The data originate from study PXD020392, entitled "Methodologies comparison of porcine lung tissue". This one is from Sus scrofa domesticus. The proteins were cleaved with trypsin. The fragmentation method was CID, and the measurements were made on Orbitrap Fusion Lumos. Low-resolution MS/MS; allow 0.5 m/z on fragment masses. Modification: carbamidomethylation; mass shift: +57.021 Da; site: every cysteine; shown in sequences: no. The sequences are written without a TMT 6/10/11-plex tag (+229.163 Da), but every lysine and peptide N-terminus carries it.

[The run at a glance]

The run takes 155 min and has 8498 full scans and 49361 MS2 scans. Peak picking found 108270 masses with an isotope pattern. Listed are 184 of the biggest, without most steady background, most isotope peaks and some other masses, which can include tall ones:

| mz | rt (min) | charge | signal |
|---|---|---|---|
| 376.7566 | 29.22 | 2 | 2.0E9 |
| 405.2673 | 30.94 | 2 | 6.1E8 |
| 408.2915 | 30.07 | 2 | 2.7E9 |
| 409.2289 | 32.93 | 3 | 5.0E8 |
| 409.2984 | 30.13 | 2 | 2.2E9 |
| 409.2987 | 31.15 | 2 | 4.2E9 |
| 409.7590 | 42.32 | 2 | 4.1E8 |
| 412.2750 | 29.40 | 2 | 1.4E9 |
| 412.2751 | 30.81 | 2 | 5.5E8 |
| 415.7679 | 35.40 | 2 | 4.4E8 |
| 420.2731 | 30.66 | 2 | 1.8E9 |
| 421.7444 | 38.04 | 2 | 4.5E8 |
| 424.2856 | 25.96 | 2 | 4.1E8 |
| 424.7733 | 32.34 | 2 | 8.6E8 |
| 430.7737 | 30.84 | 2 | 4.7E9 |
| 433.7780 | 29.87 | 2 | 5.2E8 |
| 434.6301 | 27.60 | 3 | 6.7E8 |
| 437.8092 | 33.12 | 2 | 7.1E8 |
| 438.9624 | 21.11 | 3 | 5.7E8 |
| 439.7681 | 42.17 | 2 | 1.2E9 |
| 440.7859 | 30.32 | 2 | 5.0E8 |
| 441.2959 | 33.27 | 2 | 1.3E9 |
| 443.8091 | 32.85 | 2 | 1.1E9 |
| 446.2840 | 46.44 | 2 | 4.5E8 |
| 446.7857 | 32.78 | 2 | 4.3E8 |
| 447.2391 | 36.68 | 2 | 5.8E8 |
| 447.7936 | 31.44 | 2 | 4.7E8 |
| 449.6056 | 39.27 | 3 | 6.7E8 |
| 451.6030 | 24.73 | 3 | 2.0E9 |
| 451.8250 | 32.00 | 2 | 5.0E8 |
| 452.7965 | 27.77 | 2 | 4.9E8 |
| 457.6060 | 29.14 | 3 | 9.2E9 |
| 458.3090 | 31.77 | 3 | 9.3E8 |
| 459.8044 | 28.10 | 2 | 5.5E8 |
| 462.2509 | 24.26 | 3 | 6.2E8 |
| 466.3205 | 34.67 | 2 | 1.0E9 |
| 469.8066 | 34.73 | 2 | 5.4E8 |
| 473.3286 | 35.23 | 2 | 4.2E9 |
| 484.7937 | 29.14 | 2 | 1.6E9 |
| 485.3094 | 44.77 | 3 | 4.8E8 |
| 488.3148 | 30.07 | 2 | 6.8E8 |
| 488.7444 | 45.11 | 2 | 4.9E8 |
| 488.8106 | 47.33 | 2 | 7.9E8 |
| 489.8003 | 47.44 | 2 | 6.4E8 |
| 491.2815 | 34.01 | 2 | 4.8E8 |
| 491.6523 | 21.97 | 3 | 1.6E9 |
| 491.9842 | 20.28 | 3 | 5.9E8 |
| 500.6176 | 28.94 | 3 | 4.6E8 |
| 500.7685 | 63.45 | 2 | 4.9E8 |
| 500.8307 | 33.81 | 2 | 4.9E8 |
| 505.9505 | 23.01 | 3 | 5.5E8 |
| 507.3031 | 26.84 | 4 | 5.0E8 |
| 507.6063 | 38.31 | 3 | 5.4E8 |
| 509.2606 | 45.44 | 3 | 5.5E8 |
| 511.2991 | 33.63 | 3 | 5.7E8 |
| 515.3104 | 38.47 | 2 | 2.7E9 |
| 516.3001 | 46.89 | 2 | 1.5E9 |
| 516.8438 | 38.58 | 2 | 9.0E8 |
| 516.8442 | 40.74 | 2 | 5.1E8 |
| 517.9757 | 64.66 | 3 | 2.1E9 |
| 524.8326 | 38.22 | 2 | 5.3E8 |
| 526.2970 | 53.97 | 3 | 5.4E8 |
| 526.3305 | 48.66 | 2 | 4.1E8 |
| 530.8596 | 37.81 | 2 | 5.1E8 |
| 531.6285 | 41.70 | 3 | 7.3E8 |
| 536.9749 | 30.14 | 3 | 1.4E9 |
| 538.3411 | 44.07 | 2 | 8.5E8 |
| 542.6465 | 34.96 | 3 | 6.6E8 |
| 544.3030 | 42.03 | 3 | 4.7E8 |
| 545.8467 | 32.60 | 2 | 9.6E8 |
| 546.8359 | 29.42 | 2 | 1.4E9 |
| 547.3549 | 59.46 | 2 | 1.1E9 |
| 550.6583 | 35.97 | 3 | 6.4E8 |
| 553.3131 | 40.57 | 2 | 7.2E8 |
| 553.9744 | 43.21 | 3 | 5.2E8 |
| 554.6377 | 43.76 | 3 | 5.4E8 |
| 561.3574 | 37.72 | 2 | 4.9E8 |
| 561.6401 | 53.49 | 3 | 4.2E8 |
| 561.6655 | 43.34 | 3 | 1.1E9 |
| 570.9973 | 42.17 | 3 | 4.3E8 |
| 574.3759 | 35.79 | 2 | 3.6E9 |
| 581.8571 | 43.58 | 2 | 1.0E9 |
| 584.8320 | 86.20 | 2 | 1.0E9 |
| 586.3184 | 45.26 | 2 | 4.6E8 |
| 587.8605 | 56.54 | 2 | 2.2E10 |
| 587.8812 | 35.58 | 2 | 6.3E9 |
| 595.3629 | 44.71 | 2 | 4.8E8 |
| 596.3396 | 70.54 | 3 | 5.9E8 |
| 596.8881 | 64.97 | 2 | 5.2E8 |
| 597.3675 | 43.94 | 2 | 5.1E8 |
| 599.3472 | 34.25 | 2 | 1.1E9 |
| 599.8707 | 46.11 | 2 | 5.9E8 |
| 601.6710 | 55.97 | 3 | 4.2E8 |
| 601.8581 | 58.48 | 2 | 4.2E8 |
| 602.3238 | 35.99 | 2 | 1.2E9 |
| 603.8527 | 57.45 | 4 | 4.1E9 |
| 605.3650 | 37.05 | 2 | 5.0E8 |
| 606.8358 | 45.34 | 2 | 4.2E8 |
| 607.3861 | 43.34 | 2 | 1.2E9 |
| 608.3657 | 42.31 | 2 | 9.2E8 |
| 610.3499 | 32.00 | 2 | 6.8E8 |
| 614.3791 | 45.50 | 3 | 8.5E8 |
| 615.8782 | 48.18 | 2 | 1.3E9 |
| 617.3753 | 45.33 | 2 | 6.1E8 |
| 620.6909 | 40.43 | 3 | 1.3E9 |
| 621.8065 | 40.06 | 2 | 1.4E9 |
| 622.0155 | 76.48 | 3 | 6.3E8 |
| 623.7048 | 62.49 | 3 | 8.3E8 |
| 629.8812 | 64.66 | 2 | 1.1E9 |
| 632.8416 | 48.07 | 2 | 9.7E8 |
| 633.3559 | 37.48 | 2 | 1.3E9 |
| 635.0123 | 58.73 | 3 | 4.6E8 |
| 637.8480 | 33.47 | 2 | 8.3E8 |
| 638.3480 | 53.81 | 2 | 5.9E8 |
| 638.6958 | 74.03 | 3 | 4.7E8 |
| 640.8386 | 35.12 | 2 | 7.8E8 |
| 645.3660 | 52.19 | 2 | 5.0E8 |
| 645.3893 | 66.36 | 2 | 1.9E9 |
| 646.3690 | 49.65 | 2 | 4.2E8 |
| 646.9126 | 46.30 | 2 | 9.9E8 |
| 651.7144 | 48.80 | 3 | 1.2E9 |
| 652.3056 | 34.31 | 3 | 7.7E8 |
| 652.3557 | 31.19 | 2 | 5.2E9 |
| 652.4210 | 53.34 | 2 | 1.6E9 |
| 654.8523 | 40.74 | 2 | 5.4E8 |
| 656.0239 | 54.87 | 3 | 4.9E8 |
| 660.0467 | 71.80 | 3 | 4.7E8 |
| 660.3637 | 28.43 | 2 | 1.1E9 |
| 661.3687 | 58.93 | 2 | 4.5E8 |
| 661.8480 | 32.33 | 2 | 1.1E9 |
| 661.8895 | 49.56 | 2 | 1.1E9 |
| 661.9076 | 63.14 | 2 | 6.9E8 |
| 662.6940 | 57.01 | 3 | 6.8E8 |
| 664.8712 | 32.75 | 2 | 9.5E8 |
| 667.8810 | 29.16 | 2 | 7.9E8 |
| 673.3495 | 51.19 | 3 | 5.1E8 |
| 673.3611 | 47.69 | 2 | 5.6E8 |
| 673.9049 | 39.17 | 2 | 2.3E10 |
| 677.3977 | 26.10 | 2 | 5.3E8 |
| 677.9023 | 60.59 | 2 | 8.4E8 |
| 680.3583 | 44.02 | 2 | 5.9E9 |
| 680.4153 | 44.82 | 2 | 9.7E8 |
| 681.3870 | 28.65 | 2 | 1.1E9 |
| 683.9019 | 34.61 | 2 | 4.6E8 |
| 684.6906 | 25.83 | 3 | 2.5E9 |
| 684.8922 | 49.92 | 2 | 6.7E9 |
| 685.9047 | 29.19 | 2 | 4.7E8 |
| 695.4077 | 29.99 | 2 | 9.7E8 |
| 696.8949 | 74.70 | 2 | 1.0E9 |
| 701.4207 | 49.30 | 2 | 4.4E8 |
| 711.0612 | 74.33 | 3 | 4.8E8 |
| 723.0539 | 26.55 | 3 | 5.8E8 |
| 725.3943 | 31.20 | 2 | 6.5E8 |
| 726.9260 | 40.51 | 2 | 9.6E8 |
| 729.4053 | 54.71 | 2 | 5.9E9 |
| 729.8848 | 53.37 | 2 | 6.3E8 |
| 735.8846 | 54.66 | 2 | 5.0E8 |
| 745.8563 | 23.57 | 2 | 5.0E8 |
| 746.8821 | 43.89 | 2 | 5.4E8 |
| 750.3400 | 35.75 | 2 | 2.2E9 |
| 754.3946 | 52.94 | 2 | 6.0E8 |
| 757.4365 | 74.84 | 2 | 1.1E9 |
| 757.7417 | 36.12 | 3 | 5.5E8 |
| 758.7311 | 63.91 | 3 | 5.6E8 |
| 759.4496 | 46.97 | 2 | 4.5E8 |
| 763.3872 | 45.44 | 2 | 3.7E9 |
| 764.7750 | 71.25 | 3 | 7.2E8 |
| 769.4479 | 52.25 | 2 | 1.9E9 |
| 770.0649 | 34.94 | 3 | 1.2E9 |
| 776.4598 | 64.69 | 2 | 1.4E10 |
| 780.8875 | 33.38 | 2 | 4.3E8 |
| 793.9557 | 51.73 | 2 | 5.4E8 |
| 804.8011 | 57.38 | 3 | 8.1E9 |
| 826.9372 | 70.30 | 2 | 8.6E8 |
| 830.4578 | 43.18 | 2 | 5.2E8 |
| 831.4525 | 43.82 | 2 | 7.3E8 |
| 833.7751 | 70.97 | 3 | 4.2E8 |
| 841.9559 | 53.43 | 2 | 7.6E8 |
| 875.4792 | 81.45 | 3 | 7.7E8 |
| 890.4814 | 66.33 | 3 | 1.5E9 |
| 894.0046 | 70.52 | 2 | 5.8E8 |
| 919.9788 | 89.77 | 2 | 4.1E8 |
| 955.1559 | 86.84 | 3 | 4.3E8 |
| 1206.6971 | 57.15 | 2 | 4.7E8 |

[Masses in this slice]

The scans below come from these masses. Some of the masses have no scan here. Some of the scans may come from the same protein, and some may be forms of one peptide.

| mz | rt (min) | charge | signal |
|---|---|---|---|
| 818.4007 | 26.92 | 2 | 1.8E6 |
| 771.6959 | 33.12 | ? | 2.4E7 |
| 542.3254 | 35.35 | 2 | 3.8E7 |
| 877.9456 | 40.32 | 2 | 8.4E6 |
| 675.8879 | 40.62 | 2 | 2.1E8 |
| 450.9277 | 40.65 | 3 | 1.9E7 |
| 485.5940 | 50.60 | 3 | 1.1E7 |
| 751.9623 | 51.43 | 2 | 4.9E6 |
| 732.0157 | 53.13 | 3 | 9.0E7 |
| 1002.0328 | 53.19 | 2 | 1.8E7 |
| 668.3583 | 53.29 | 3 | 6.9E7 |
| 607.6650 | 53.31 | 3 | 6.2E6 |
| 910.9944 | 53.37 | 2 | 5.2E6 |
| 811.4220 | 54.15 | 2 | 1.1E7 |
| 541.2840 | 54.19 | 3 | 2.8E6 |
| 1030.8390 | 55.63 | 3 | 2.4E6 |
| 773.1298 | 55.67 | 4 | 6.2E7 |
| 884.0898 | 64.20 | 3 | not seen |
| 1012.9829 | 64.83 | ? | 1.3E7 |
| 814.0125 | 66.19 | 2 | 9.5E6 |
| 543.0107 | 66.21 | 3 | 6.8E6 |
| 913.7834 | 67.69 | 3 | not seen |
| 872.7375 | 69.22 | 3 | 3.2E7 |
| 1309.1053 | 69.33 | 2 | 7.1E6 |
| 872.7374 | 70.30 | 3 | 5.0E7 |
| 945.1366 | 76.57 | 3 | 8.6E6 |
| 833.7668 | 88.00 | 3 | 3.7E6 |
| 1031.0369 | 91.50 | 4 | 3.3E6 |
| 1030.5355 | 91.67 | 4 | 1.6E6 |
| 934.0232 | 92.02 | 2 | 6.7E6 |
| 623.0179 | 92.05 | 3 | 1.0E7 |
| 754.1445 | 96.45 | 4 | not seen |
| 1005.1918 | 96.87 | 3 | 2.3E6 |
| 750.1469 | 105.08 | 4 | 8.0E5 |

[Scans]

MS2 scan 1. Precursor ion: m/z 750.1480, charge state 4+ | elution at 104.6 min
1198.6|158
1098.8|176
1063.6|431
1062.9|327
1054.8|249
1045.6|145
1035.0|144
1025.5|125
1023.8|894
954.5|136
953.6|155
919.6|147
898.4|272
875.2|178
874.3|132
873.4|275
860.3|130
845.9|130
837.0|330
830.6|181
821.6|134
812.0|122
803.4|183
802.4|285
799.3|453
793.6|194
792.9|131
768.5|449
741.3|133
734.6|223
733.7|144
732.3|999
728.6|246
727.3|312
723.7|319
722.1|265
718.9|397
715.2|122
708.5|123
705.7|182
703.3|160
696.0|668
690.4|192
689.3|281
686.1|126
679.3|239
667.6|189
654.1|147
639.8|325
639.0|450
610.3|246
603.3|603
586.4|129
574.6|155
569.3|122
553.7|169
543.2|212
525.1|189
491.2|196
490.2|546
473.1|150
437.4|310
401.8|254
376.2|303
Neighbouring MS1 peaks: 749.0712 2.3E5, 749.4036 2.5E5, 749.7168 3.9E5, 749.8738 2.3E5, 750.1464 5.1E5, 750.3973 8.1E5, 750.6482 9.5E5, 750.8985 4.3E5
Fragment matches:
  376.2 y1
  603.3 y3
  830.6 y5
  732.3 y11++
  845.9 y13++
  919.6 y14++
  1062.9 y17++
  689.3 b4
  802.4 b5
  873.4 b6
  1045.6 b8
  718.9 b11++
  768.5 b12++
  812.0 b13++
  898.4 b15++
  490.2 y2 or b2
  803.4 b5 isotope
  874.3 b6 isotope
Best match: LFAQLAGDDM(ox)EVSATELMNILNK, probability 95%
Source protein: Calpain small subunit 1 (CAPNS1, P04574)

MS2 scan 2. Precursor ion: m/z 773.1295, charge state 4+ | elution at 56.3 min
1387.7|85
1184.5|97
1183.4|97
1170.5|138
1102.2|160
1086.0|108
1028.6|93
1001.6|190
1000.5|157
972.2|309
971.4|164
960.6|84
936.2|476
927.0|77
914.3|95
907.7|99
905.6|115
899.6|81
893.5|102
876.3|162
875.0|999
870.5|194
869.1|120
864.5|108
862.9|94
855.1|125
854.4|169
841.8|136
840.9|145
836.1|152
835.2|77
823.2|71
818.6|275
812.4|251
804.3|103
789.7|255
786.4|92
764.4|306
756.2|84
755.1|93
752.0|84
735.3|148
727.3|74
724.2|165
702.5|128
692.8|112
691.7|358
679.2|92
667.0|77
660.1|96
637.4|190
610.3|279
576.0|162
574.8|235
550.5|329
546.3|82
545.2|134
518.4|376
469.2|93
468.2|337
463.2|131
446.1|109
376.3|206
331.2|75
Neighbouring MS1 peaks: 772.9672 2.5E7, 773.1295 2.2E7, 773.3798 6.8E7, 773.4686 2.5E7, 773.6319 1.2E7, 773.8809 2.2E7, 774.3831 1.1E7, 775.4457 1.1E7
Fragment matches:
  376.3 y1
  463.2 y2
  550.5 y3
  637.4 y4
  1170.5 y9
  691.7 y11++
  907.7 y14++
  936.2 y15++
  971.4 y16++
  875.0 y24+++
  331.2 b1
  468.2 b2
  679.2 b5
  518.4 b9++
  574.8 b10++
  610.3 b11++
  786.4 b14++
  854.4 b15++
  960.6 b17++
  1102.2 b20++
  735.3 b20+++
  1183.4 b21++
  789.7 b21+++
  818.6 b22+++
  905.6 b25+++
  927.0 y15-H2O++
  724.2 y5 or y18+++
  469.2 b2 isotope
Best match: THPGGPGSDLAGFFHPDGPEYSSSSK, probability 99%
Source protein: Fibrinogen alpha chain (A0A8D1JIP8)

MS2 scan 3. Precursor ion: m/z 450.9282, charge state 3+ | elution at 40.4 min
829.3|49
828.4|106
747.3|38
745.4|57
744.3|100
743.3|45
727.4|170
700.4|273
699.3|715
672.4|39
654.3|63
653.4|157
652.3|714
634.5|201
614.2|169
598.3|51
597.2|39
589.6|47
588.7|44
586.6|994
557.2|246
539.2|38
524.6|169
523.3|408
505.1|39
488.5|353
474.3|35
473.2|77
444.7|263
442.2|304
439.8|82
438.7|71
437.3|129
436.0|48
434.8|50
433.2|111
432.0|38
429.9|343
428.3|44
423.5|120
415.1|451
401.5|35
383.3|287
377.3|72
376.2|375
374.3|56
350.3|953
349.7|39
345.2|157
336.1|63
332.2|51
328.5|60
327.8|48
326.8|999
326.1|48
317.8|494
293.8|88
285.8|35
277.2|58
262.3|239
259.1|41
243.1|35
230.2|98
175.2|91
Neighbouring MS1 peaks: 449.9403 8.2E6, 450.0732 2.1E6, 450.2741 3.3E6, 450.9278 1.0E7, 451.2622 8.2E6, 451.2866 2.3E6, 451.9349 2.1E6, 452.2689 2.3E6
Fragment matches:
  376.2 y1
  523.3 y2
  262.3 y2++
  652.3 y3
  326.8 y3++
  383.3 y4++
  439.8 y5++
  345.2 b1
  473.2 b2
  293.8 b3++
  699.3 b4
  350.3 b4++
  828.4 b5
  415.1 b5++
  488.5 b6++
  377.3 y1 isotope
  653.4 y3 isotope
  700.4 b4 isotope
  829.3 b5 isotope
Best match: DQLIEM(ox)K, probability 95%; or NELIEM(ox)K, probability 5%
More than one peptide fits the precursor and some of the fragments.
Source protein: Fibrinogen alpha chain (A0A8D1JIP8)

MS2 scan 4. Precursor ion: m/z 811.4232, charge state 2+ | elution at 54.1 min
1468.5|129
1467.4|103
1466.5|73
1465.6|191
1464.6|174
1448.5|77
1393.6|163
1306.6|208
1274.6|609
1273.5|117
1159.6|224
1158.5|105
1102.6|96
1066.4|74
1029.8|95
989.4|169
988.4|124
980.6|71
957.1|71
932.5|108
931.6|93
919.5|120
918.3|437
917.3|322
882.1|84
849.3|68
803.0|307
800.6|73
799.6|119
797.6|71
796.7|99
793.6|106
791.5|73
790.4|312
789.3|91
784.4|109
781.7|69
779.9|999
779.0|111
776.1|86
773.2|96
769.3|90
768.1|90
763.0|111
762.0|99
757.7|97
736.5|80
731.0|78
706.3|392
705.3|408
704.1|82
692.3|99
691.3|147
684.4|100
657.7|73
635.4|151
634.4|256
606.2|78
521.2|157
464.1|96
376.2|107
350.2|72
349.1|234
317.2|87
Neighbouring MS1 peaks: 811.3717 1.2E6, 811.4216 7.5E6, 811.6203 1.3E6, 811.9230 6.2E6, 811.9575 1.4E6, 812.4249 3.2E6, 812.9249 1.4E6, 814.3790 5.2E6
Fragment matches:
  349.1 y3
  464.1 y4
  691.3 y6
  917.3 y8
  988.4 y9
  1158.5 y11
  317.2 b1
  521.2 b3
  634.4 b4
  705.3 b5
  931.6 b7
  1273.5 b10
  784.4 b6-H2O
  606.2 a4
  350.2 y3 isotope
Best match: SFGLAPENLDSSR, probability 99%
Source protein: LRRCT domain-containing protein (A0A8D1YYL8)

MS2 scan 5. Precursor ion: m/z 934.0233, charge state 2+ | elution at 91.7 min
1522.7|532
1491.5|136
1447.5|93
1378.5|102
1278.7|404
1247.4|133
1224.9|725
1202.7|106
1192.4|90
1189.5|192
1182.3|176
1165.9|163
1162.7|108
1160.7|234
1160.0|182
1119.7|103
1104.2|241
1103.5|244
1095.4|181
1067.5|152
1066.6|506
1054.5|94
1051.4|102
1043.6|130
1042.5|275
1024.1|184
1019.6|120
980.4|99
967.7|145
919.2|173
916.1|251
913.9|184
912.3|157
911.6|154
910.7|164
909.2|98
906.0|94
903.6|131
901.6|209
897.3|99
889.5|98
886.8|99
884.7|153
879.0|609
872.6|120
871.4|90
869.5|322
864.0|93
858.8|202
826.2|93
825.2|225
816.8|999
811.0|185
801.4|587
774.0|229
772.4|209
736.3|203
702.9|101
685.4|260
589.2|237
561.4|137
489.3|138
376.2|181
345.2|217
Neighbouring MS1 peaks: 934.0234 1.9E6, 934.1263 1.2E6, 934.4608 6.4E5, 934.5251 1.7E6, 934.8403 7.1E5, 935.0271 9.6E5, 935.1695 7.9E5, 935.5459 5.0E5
Fragment matches:
  376.2 y1
  489.3 y2
  685.4 y4
  772.4 y5
  1066.6 y7
  1278.7 y9
  1522.7 y11
  345.2 b1
  589.2 b3
  801.4 b5
  1095.4 b7
  1378.5 b10
  1491.5 b11
  1067.5 y7 isotope
Best match: DPFPDFFSPVLK, probability 99%
Source protein: Fibrinogen alpha chain (A0A8D1JIP8)

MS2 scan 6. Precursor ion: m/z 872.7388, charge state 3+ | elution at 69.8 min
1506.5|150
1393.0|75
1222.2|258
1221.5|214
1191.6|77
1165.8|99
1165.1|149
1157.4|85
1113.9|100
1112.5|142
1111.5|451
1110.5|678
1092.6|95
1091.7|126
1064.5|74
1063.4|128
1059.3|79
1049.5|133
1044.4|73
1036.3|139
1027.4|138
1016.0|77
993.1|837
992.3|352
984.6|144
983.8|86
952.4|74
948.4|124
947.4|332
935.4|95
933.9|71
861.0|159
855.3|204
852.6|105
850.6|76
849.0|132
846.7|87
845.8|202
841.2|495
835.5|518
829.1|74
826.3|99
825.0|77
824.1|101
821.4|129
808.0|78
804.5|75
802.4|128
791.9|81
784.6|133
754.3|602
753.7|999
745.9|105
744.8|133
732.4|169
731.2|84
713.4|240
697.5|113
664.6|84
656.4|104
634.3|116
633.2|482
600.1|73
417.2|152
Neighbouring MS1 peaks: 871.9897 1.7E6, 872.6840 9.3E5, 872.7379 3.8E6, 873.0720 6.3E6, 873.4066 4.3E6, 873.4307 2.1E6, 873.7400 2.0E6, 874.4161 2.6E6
Fragment matches:
  417.2 y3
  633.2 y5
  732.4 y6
  947.4 y8
  1110.5 y9
  784.6 y13++
  841.2 y14++
  1165.8 y20++
  821.4 b6
  935.4 b7
  1049.5 b8
  697.5 b11++
  753.7 b12++
  835.5 b13++
  992.3 b16++
  1036.3 b17++
  1165.1 b19++
  1221.5 b20++
  744.8 b12-H2O++
  826.3 b13-H2O++
  634.3 y5 isotope
  948.4 y8 isotope
  1111.5 y9 isotope
Best match: GDFSNANNNDN(deam)IYSQVSEELR, probability 45%; or GDFSNANNN(deam)DNIYSQVSEELR, probability 40%; or GDFSNANN(deam)NDNIYSQVSEELR, probability 5%
The fragments leave the site open.
Source protein: Fibrinogen alpha chain (A0A8D1JIP8)

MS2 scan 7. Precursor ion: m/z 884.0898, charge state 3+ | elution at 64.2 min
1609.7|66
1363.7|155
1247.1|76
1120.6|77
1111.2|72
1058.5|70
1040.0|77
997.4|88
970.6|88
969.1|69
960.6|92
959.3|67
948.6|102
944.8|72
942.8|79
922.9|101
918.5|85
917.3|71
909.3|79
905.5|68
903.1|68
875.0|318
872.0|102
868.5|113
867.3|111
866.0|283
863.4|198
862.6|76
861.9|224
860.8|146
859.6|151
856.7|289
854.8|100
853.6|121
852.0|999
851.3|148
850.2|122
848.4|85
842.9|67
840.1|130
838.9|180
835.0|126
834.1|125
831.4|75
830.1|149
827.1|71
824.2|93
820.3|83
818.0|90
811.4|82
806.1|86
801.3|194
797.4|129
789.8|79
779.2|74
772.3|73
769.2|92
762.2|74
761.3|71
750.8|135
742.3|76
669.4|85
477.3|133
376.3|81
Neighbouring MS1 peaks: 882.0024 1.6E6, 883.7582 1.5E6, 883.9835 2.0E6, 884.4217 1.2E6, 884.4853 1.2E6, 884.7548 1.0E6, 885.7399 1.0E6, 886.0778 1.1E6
Fragment matches: no assignments
Best match: no reliable match

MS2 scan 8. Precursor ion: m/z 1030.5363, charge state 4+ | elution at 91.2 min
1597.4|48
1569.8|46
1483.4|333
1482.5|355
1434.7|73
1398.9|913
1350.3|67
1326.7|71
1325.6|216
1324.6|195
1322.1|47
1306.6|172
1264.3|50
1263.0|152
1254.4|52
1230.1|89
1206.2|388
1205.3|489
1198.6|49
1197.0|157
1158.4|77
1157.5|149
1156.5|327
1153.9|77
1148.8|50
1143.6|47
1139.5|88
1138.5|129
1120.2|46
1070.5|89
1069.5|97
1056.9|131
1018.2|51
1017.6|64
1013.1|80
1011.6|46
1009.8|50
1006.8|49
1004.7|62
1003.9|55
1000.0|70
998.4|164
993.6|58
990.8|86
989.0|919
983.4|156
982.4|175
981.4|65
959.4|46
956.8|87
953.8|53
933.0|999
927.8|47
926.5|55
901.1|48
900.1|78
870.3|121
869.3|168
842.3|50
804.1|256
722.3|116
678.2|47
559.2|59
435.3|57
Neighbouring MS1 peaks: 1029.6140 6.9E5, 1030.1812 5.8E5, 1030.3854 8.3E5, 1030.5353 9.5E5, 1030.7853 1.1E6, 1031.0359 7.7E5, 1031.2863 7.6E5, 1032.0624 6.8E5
Fragment matches:
  926.5 y6
  1056.9 y16++
  1205.3 y19++
  804.1 y19+++
  1263.0 y20++
  1482.5 y25++
  559.2 b3
  722.3 b4
  869.3 b5
  982.4 b6
  1069.5 b7
  1156.5 b8
  1324.6 b10
  1597.4 b27++
  1143.6 y8-NH3
  1138.5 b8-H2O
  1306.6 b10-H2O or y21++
  1139.5 b8-H2O isotope
  1157.5 b8 isotope
Best match: SNQYFLSSPAPSSDPSIAEIFQHLIAYHQEVGK, probability 99%
Source protein: Interferon-induced GTP-binding protein Mx1 (MX1, P27594)

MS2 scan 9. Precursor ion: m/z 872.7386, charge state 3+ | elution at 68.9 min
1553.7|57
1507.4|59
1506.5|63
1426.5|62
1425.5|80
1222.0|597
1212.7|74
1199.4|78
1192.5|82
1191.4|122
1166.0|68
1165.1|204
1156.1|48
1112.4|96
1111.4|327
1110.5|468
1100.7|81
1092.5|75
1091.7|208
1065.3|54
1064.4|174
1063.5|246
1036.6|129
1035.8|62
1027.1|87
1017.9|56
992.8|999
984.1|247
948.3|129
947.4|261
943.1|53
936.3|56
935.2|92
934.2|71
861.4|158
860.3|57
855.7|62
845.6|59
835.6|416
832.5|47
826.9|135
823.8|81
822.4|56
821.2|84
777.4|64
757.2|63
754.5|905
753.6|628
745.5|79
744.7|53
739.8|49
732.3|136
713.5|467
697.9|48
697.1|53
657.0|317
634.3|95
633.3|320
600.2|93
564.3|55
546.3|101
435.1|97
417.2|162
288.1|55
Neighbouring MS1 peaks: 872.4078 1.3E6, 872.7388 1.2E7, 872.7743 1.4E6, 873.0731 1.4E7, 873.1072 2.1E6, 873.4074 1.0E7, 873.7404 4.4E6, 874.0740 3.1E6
Fragment matches:
  288.1 y2
  417.2 y3
  546.3 y4
  633.3 y5
  732.3 y6
  860.3 y7
  947.4 y8
  1110.5 y9
  822.4 b6
  1506.5 b12
  753.6 b12++
  835.6 b13++
  943.1 b15++
  992.8 b16++
  1100.7 b18++
  1165.1 b19++
  1222.0 b20++
  744.7 b12-H2O++
  1027.1 b17-H2O++
  1156.1 b19-H2O++
  1212.7 b20-H2O++
  634.3 y5 isotope
  948.3 y8 isotope
  1111.4 y9 isotope
  1507.4 b12 isotope
Best match: GDFSN(deam)ANNNDNIYSQVSEELR, probability 35%; or GDFSNAN(deam)NNDNIYSQVSEELR, probability 20%; or GDFSNANNN(deam)DNIYSQVSEELR, probability 15%; or GDFSNANN(deam)NDNIYSQVSEELR, probability 10%
The fragments leave the site open.
Source protein: Fibrinogen alpha chain (A0A8D1JIP8), if the peptide is right

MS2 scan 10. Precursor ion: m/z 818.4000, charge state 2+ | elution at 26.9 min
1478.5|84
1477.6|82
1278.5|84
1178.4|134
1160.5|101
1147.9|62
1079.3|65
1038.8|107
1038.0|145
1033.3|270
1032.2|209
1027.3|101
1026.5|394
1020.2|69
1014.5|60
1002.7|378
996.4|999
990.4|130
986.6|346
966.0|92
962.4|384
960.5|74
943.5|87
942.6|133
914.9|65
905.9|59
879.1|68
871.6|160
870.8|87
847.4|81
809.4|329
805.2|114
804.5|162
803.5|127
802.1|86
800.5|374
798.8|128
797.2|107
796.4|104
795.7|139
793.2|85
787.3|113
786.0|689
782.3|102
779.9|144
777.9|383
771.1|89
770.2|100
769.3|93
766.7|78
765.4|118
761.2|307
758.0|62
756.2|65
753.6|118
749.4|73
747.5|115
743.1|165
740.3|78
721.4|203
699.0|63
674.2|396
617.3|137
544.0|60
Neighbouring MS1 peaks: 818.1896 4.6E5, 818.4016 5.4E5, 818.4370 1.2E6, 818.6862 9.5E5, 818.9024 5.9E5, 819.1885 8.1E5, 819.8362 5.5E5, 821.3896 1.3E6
Fragment matches:
  804.5 y7
  962.4 y9
  1278.5 y12
  674.2 b4
  1079.3 b8
  1178.4 b9
  787.3 y7-NH3
  1160.5 b9-H2O
  809.4 parent-H2O++
Best match: QNSDGTCSVPSVR, probability 99%
Source protein: Leucyl-cystinyl aminopeptidase (LNPEP, A0A0B8RTI6)

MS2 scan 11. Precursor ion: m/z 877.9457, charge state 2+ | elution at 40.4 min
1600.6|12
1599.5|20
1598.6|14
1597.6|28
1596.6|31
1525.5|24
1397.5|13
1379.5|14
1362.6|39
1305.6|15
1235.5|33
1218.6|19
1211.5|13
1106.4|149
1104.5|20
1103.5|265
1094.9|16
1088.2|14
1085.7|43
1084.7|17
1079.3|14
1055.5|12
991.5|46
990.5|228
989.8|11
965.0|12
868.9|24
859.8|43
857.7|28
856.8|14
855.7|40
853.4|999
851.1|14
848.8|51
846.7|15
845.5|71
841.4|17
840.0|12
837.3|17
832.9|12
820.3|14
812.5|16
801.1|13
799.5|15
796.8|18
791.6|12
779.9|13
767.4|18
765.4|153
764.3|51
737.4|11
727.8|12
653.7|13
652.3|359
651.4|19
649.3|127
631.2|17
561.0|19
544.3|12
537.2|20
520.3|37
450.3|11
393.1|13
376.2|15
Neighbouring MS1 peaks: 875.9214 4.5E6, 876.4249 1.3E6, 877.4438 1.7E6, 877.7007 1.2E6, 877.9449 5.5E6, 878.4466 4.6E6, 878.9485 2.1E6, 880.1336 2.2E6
Fragment matches:
  520.3 y3
  649.3 y4
  764.3 y5
  990.5 y7
  1103.5 y8
  1362.6 y11
  652.3 b4
  765.4 b5
  991.5 b7
  1106.4 b8
  1235.5 b9
  1085.7 y8-H2O
  868.9 parent-H2O++
  1104.5 y8 isotope
Best match: YGSDIPEDESGK, probability 99%
Source protein: Interferon-induced GTP-binding protein Mx1 (MX1, P27594)

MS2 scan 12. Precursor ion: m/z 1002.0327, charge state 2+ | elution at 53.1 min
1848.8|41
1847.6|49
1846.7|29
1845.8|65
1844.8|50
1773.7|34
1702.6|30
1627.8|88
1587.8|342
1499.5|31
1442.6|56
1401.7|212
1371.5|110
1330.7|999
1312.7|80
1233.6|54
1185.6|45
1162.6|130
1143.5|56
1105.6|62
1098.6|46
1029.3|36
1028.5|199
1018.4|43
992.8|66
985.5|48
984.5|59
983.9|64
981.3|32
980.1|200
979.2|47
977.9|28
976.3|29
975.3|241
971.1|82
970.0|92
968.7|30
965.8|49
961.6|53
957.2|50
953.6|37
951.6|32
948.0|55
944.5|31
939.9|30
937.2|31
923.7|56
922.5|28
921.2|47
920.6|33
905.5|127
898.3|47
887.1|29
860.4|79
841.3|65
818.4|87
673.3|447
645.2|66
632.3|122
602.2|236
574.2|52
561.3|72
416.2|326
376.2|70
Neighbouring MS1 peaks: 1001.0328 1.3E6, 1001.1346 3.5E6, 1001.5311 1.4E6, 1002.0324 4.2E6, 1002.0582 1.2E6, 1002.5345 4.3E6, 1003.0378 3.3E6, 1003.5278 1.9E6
Fragment matches:
  376.2 y1
  561.3 y3
  632.3 y4
  818.4 y6
  905.5 y7
  1018.4 y8
  1105.6 y9
  1162.6 y10
  1233.6 y11
  1330.7 y12
  1401.7 y13
  1587.8 y14
  416.2 b2
  602.2 b3
  673.3 b4
  841.3 b6
  898.3 b7
  1098.6 b9
  1185.6 b10
  1371.5 b12
  1442.6 b13
  1627.8 b15
  1312.7 y12-H2O
  574.2 a3
  645.2 a4
Best match: ADWAPAGSLSGEAGQK, probability 99%
Source protein: Na(+)/H(+) exchange regulatory cofactor NHE-RF (A0A481BZK7)

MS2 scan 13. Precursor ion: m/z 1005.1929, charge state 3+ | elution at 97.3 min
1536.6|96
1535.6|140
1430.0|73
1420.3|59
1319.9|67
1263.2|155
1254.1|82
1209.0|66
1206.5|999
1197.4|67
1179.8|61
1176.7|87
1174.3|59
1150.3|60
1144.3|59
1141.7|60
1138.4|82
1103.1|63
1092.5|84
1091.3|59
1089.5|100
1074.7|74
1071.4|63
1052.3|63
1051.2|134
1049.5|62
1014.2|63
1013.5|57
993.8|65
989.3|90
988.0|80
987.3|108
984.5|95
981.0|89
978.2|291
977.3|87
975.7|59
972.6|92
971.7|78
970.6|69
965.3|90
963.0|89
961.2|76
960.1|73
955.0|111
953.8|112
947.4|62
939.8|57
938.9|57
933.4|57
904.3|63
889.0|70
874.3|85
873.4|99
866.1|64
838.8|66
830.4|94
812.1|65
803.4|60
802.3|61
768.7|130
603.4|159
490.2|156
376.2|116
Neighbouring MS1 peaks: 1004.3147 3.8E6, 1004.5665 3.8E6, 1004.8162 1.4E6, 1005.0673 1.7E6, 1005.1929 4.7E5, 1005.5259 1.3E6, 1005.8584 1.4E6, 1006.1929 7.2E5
Compared with scan 1, the neutral mass is about 15.99 Da heavier. The peaks in common include that scan's b5, b6, b12++, y1, y3 and y5.
Fragment matches:
  376.2 y1
  603.4 y3
  830.4 y5
  977.3 y6
  802.3 b5
  873.4 b6
  1535.6 b12
  768.7 b12++
  963.0 b16++
  1092.5 b18++
  1206.5 b20++
  889.0 b15-H2O++
  490.2 y2 or b2
  1536.6 b12 isotope
Best match: LFAQLAGDDM(ox)EVSATELM(ox)NILNK, probability 90%
Source protein: Calpain small subunit 1 (CAPNS1, P04574)

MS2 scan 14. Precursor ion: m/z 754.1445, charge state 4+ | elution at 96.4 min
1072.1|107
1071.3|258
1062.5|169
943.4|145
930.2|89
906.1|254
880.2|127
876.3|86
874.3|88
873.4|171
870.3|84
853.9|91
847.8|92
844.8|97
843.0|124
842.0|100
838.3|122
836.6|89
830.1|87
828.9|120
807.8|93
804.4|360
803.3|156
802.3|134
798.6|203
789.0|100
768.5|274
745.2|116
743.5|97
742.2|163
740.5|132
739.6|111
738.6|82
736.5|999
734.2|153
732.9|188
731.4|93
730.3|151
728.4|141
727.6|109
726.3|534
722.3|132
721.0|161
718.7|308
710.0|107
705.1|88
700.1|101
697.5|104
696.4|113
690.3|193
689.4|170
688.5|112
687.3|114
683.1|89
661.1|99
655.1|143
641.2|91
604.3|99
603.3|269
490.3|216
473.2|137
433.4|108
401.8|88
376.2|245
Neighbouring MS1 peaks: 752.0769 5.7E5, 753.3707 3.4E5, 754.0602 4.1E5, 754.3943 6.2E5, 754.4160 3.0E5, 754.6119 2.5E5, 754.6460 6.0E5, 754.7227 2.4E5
The same neutral mass as scan 13, at another charge. Recurring here: scan 13's b6, b12++, y1 and y3.
Fragment matches:
  376.2 y1
  603.3 y3
  853.9 y13++
  1071.3 y17++
  689.4 b4
  873.4 b6
  718.7 b11++
  768.5 b12++
  490.3 y2 or b2
  604.3 y3 isotope
  874.3 b6 isotope
Best match: LFAQLAGDDM(ox)EVSATELM(ox)NILNK, probability 99%
Source protein: Calpain small subunit 1 (CAPNS1, P04574)

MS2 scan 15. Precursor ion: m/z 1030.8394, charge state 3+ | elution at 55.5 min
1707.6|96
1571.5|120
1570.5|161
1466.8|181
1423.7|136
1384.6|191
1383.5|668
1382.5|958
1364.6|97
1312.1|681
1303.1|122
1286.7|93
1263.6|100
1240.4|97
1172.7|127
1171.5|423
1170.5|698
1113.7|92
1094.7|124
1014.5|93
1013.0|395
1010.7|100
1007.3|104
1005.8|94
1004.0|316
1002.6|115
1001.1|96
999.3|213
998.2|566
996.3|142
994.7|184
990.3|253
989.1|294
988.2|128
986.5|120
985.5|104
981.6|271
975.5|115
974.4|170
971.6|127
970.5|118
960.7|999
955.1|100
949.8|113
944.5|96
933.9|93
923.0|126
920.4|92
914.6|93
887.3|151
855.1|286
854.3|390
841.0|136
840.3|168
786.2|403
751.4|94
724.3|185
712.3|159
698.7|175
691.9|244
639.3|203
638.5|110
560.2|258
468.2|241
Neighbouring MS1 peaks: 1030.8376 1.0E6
Fragment matches:
  724.3 y5
  887.3 y6
  1113.7 y8
  1170.5 y9
  1382.5 y11
  971.6 y16++
  1312.1 y24++
  468.2 b2
  920.4 b8
  1423.7 b13
  712.3 b13++
  1570.5 b14
  786.2 b14++
  1707.6 b15
  854.3 b15++
  960.7 b17++
  989.1 b18++
  1364.6 y11-H2O
  691.9 y11++ or b19+++
  1171.5 y9 isotope
  1383.5 y11 isotope
  1571.5 b14 isotope
Best match: THPGGPGSDLAGFFHPDGPEYSSSSK isolated at M+1, probability 90%
Source protein: Fibrinogen alpha chain (A0A8D1JIP8)

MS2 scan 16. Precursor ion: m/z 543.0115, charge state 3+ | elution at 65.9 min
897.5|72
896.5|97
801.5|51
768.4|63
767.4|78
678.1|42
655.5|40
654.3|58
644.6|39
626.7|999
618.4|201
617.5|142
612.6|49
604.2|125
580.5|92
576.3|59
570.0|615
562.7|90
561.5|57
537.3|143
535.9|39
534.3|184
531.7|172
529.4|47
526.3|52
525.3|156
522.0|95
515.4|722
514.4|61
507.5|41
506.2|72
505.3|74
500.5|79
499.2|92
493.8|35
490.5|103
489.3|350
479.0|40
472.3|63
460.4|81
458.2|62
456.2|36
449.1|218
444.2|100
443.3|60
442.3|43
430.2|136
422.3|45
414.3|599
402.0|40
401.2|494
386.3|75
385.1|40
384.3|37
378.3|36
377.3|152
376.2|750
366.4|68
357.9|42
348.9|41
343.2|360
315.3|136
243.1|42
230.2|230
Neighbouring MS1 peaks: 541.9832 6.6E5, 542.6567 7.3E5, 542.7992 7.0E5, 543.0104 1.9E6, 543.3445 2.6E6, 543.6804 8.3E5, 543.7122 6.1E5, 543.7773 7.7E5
Fragment matches:
  376.2 y1
  489.3 y2
  444.2 b2
  654.3 b4
  767.4 b5
  384.3 b5++
  896.5 b6
  449.1 b6++
  570.0 b8++
  626.7 b9++
  472.3 y2-NH3
  617.5 y3 or b9-H2O++
  537.3 parent-H2O+++
  377.3 y1 isotope
  490.5 y2 isotope
Best match: TLPLLENQIK, probability 99%
Source protein: Interferon-induced GTP-binding protein Mx1 (MX1, P27594)

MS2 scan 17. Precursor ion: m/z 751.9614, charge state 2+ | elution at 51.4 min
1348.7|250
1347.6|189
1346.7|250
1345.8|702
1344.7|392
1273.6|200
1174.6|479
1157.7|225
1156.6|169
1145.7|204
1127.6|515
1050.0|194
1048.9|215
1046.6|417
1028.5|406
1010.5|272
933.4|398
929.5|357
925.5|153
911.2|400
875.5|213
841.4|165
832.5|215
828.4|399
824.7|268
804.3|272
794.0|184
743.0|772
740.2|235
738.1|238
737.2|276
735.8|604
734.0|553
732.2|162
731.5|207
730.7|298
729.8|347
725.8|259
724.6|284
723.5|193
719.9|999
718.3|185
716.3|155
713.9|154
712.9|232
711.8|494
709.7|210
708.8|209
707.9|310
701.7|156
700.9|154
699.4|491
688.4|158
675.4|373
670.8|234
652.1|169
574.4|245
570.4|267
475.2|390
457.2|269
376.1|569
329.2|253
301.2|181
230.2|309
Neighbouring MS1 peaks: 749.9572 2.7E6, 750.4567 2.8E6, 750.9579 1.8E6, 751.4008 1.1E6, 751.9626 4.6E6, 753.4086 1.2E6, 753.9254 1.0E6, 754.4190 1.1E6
Fragment matches:
  376.1 y1
  475.2 y2
  574.4 y3
  675.4 y4
  804.3 y5
  933.4 y6
  1046.6 y7
  1174.6 y8
  329.2 b1
  457.2 b2
  570.4 b3
  699.4 b4
  828.4 b5
  929.5 b6
  1028.5 b7
  1127.6 b8
  1156.6 y8-H2O
  1010.5 b7-H2O
  301.2 a1
  743.0 parent-H2O++
Best match: VQLEETVVK, probability 99%
Source protein: Structural maintenance of chromosomes protein (SMC4, A0A4X1VG91)

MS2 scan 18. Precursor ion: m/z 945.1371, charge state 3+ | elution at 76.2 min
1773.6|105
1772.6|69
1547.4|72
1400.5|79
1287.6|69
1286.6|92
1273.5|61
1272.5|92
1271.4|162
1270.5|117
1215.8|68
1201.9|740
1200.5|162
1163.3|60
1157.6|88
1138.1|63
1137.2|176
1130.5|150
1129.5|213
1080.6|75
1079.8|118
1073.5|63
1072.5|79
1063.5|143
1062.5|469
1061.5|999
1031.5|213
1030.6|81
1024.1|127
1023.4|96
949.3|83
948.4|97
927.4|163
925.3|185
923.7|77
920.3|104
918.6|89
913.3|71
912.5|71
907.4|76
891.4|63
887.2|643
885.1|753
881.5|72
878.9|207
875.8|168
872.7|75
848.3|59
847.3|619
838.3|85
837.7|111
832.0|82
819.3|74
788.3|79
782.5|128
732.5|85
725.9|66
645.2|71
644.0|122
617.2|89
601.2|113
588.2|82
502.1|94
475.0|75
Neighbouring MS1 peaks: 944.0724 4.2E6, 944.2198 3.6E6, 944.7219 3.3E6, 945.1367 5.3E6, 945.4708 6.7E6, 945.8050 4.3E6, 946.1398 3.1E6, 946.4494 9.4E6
Fragment matches:
  788.3 y6
  925.3 y7
  1072.5 y8
  1129.5 y9
  1200.5 y10
  1400.5 y12
  838.3 y15++
  887.2 y16++
  588.2 b4
  732.5 b6
  819.3 b7
  948.4 b8
  1061.5 b9
  1215.8 b11
  1286.6 b12
  644.0 b12++
  881.5 b17++
  1023.4 b19++
  1079.8 b20++
  1137.2 b21++
  1201.9 b22++
  1270.5 b23++
  847.3 b23+++
  885.1 b24+++
  907.4 y7-H2O
  1062.5 b9 isotope
  1073.5 y8 isotope
  1130.5 y9 isotope
  1287.6 b12 isotope
Best match: SGTIGSSELPGAFEAAGFHLNEHLY, probability 99%
Source protein: Calpain small subunit 1 (CAPNS1, P04574)

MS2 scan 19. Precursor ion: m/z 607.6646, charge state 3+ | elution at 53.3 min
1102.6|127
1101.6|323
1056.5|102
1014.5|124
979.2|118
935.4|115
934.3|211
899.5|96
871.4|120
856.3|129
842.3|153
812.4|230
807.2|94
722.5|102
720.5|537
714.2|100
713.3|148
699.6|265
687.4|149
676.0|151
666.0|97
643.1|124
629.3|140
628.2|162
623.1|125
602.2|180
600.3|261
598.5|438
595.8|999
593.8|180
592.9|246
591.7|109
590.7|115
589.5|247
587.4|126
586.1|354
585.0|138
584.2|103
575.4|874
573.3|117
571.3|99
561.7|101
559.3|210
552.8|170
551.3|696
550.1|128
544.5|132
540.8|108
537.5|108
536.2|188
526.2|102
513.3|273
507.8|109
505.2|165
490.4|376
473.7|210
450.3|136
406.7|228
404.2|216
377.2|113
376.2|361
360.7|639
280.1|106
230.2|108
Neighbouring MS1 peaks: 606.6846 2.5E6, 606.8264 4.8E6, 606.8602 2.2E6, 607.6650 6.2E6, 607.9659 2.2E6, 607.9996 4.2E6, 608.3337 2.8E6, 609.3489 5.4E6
Fragment matches:
  376.2 y1
  536.2 y2
  720.5 y4
  360.7 y4++
  807.2 y5
  404.2 y5++
  505.2 y7++
  561.7 y8++
  586.1 b3
  699.6 b4
  812.4 b5
  899.5 b6
  450.3 b6++
  1014.5 b7
  507.8 b7++
  1101.6 b8
  551.3 b8++
  377.2 y1 isotope
  1102.6 b8 isotope
Best match: ENLLLSDSPSCK, probability 99%
Source protein: Rho-associated protein kinase 2 (ROCK2, M3TYT0)

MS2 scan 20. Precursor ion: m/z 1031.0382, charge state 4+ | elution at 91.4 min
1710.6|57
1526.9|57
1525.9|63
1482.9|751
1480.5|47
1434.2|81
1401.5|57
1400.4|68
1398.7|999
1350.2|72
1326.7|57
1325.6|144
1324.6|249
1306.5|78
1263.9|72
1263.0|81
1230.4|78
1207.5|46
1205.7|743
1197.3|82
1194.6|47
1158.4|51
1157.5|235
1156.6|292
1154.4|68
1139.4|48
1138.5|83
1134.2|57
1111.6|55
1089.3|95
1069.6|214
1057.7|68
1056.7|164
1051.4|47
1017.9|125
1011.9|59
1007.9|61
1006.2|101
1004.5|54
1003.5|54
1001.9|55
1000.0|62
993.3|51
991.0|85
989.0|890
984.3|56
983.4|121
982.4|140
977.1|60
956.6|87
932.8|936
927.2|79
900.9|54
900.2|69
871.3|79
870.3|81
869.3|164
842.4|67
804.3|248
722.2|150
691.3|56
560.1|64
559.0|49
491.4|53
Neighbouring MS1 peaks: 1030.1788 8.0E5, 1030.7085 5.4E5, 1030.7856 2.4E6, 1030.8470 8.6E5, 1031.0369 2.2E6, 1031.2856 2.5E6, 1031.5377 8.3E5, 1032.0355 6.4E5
Fragment matches:
  1089.3 y7
  1056.7 y16++
  1263.0 y20++
  1398.7 y23++
  932.8 y23+++
  1434.2 y24++
  1525.9 y26++
  1017.9 y26+++
  1230.4 y31+++
  722.2 b4
  869.3 b5
  982.4 b6
  1069.6 b7
  1324.6 b10
  1710.6 b14
  1051.4 b7-H2O
  1138.5 b8-H2O
  956.6 y14++ or y24+++
  1156.6 b8 or y18++
  870.3 b5 isotope
  1325.6 b10 isotope
Best match: SNQYFLSSPAPSSDPSIAEIFQHLIAYHQEVGK isolated at M+2, probability 65%; or SNQYFLSSPAPSSDPSIAEIFQ(deam)HLIAYHQEVGK isolated at M+1, probability 15%; or SNQYFLSSPAPSSDPSIAEIFQHLIAYHQ(deam)EVGK isolated at M+1, probability 15%
Either deamidation, or the instrument picked a heavier isotope.
Source protein: Interferon-induced GTP-binding protein Mx1 (MX1, P27594)

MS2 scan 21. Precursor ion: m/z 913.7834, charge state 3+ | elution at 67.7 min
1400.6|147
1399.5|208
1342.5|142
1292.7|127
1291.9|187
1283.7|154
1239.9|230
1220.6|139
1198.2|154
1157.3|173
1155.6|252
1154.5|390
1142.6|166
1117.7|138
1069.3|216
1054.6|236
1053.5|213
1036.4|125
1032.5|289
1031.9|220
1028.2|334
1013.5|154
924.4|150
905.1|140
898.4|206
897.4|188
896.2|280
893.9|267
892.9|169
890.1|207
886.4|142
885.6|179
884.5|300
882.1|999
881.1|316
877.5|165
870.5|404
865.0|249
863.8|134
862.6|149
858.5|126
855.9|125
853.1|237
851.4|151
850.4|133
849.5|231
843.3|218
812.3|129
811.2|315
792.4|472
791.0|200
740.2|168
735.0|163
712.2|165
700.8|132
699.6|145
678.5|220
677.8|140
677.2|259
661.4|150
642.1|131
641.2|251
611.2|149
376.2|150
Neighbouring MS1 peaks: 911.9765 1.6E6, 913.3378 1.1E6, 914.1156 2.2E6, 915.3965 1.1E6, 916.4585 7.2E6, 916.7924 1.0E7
Fragment matches:
  611.2 y5
  740.2 y6
  811.2 y7
  924.4 y8
  1053.5 y9
  1154.5 y10
  699.6 y12++
  735.0 y13++
  641.2 b4
  712.2 b5
  884.5 b7
  1013.5 b8
  1142.6 b9
  1342.5 b11
  1399.5 b12
  1198.2 b20++
  1036.4 y9-NH3
  642.1 b4 isotope
  812.3 y7 isotope
  885.6 b7 isotope
  1155.6 y10 isotope
  1400.6 b12 isotope
Best match: AQLVAGDEEEAGWTELAEHEVAR, probability 99%
Source protein: Hermansky-Pudlak syndrome 6 protein homolog (HPS6, A0A8D0VMF5)

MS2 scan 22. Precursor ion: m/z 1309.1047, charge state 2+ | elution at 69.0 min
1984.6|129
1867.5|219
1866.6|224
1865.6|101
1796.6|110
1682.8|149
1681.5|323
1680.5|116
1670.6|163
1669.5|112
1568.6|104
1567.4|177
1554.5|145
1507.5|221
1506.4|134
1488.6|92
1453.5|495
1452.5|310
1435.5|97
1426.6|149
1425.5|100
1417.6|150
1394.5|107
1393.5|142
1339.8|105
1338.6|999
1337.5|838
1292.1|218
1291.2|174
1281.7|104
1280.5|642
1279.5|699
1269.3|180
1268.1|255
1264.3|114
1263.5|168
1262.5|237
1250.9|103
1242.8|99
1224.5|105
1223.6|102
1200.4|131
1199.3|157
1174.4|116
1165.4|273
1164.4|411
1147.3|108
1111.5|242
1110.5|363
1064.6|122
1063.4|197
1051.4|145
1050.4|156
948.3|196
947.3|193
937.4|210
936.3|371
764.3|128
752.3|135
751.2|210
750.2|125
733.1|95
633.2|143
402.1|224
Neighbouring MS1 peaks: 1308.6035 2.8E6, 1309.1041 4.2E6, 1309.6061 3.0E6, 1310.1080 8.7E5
Fragment matches:
  633.2 y5
  947.3 y8
  1110.5 y9
  1223.6 y10
  1337.5 y11
  1452.5 y12
  402.1 b2
  751.2 b5
  936.3 b7
  1050.4 b8
  1164.4 b9
  1279.5 b10
  1393.5 b11
  1262.5 b10-NH3
  1488.6 b12-H2O
  1866.6 b15-H2O
  937.4 b7 isotope
  1111.5 y9 isotope
  1263.5 b10-NH3 isotope
  1280.5 b10 isotope
  1394.5 b11 isotope
  1867.5 b15-H2O isotope
Best match: GDFSN(deam)ANNNDNIYSQVSEELR isolated at M+1, probability 50%; or GDFSNAN(deam)NNDNIYSQVSEELR isolated at M+1, probability 40%
Source protein: Fibrinogen alpha chain (A0A8D1JIP8)

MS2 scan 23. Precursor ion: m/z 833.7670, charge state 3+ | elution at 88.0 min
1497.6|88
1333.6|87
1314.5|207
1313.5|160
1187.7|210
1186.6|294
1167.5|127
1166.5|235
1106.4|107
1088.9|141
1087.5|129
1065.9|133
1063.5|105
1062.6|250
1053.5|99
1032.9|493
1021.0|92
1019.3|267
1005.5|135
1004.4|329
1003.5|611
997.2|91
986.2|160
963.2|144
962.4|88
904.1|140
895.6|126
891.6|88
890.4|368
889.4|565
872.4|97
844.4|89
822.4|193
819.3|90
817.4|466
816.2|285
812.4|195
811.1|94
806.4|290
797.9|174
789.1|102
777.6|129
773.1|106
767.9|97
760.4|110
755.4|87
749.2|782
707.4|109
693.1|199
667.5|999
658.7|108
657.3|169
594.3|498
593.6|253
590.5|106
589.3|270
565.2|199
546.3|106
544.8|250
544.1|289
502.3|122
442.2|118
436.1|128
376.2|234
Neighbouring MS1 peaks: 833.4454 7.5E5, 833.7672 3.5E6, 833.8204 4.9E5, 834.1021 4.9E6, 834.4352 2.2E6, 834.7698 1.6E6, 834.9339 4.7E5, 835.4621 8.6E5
Fragment matches:
  436.1 y3
  565.2 y4
  693.1 y5
  889.4 y7
  1003.5 y8
  502.3 y8++
  1166.5 y9
  1313.5 y10
  657.3 y10++
  442.2 b2
  589.3 b3
  844.4 b6
  1087.5 b8
  1186.6 b9
  594.3 b9++
  1333.6 b10
  667.5 b10++
  749.2 b11++
  904.1 b14++
  1032.9 b16++
  755.4 b5-H2O
  590.5 b3 isotope
  890.4 y7 isotope
  1004.4 y8 isotope
  1167.5 y9 isotope
  1187.7 b9 isotope
Best match: IVFPSANEVFYNPVQEFNR, probability 99%
Source protein: tRNA (guanine(26)-N(2))-dimethyltransferase (TRMT1, A0A8D1DL83)

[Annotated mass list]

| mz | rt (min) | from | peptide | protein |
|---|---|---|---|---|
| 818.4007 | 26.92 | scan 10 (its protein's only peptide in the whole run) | QNSDGTCSVPSVR | LNPEP (rests on one peptide) |
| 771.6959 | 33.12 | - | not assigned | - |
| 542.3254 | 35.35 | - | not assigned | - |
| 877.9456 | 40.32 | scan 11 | YGSDIPEDESGK | MX1 |
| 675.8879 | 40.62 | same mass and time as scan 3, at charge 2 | DQLIEM(ox)K | Fibrinogen alpha chain (A0A8D1JIP8) |
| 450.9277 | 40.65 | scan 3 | DQLIEM(ox)K | Fibrinogen alpha chain (A0A8D1JIP8) |
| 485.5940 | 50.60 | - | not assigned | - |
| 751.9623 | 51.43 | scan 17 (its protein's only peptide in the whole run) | VQLEETVVK | SMC4 (rests on one peptide) |
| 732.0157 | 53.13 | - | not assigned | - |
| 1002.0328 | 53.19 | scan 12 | ADWAPAGSLSGEAGQK | Na(+)/H(+) exchange regulatory cofactor NHE-RF (A0A481BZK7) |
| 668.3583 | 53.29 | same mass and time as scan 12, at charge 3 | ADWAPAGSLSGEAGQK | Na(+)/H(+) exchange regulatory cofactor NHE-RF (A0A481BZK7) |
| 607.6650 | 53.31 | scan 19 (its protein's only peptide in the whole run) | ENLLLSDSPSCK | ROCK2 (rests on one peptide) |
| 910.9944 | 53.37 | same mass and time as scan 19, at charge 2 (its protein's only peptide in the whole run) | ENLLLSDSPSCK | ROCK2 (rests on one peptide) |
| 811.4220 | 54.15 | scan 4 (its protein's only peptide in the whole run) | SFGLAPENLDSSR | LRRCT domain-containing protein (A0A8D1YYL8) (rests on one peptide) |
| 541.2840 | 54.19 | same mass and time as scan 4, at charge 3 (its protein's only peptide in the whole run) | SFGLAPENLDSSR | LRRCT domain-containing protein (A0A8D1YYL8) (rests on one peptide) |
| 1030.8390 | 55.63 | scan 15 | THPGGPGSDLAGFFHPDGPEYSSSSK isolated at M+1 | Fibrinogen alpha chain (A0A8D1JIP8) |
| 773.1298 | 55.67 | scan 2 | THPGGPGSDLAGFFHPDGPEYSSSSK | Fibrinogen alpha chain (A0A8D1JIP8) |
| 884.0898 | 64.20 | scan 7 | not assigned | - |
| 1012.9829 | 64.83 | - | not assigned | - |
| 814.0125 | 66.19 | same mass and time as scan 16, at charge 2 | TLPLLENQIK | MX1 |
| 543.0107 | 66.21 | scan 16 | TLPLLENQIK | MX1 |
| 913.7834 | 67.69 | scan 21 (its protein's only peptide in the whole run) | AQLVAGDEEEAGWTELAEHEVAR | HPS6 (rests on one peptide) |
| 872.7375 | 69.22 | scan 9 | GDFSN(deam)ANNNDNIYSQVSEELR (only a guess) | Fibrinogen alpha chain (A0A8D1JIP8), if the peptide is right |
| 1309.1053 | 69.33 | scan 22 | GDFSN(deam)ANNNDNIYSQVSEELR isolated at M+1 (uncertain) | Fibrinogen alpha chain (A0A8D1JIP8) |
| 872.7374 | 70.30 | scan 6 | GDFSNANNNDN(deam)IYSQVSEELR (site uncertain) | Fibrinogen alpha chain (A0A8D1JIP8) |
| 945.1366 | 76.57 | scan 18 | SGTIGSSELPGAFEAAGFHLNEHLY | CAPNS1 |
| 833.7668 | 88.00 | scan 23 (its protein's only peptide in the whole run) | IVFPSANEVFYNPVQEFNR | TRMT1 (rests on one peptide) |
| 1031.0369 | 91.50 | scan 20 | SNQYFLSSPAPSSDPSIAEIFQHLIAYHQEVGK isolated at M+2 (uncertain) | MX1 |
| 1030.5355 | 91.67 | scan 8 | SNQYFLSSPAPSSDPSIAEIFQHLIAYHQEVGK | MX1 |
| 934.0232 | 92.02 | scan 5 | DPFPDFFSPVLK | Fibrinogen alpha chain (A0A8D1JIP8) |
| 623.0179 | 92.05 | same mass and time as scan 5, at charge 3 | DPFPDFFSPVLK | Fibrinogen alpha chain (A0A8D1JIP8) |
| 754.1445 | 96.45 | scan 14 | LFAQLAGDDM(ox)EVSATELM(ox)NILNK | CAPNS1 |
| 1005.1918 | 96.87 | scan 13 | LFAQLAGDDM(ox)EVSATELM(ox)NILNK | CAPNS1 |
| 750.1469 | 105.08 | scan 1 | LFAQLAGDDM(ox)EVSATELMNILNK | CAPNS1 |

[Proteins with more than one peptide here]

- Scans 1, 13, 14 and 18: 2 peptides of Calpain small subunit 1 (CAPNS1, P04574). These scans cover residues 102-124 and 184-208 of its 266 residues.
- Scans 2, 3, 5, 6, 15 and 22: 4 peptides of Fibrinogen alpha chain (A0A8D1JIP8). These scans cover residues 116-136, 162-168, 589-600 and 606-631 of its 923 residues. Scan 9 may belong here too.
- Scans 8, 11, 16 and 20: 3 peptides of Interferon-induced GTP-binding protein Mx1 (MX1, P27594). These scans cover residues 339-348, 361-372 and 559-591 of its 663 residues.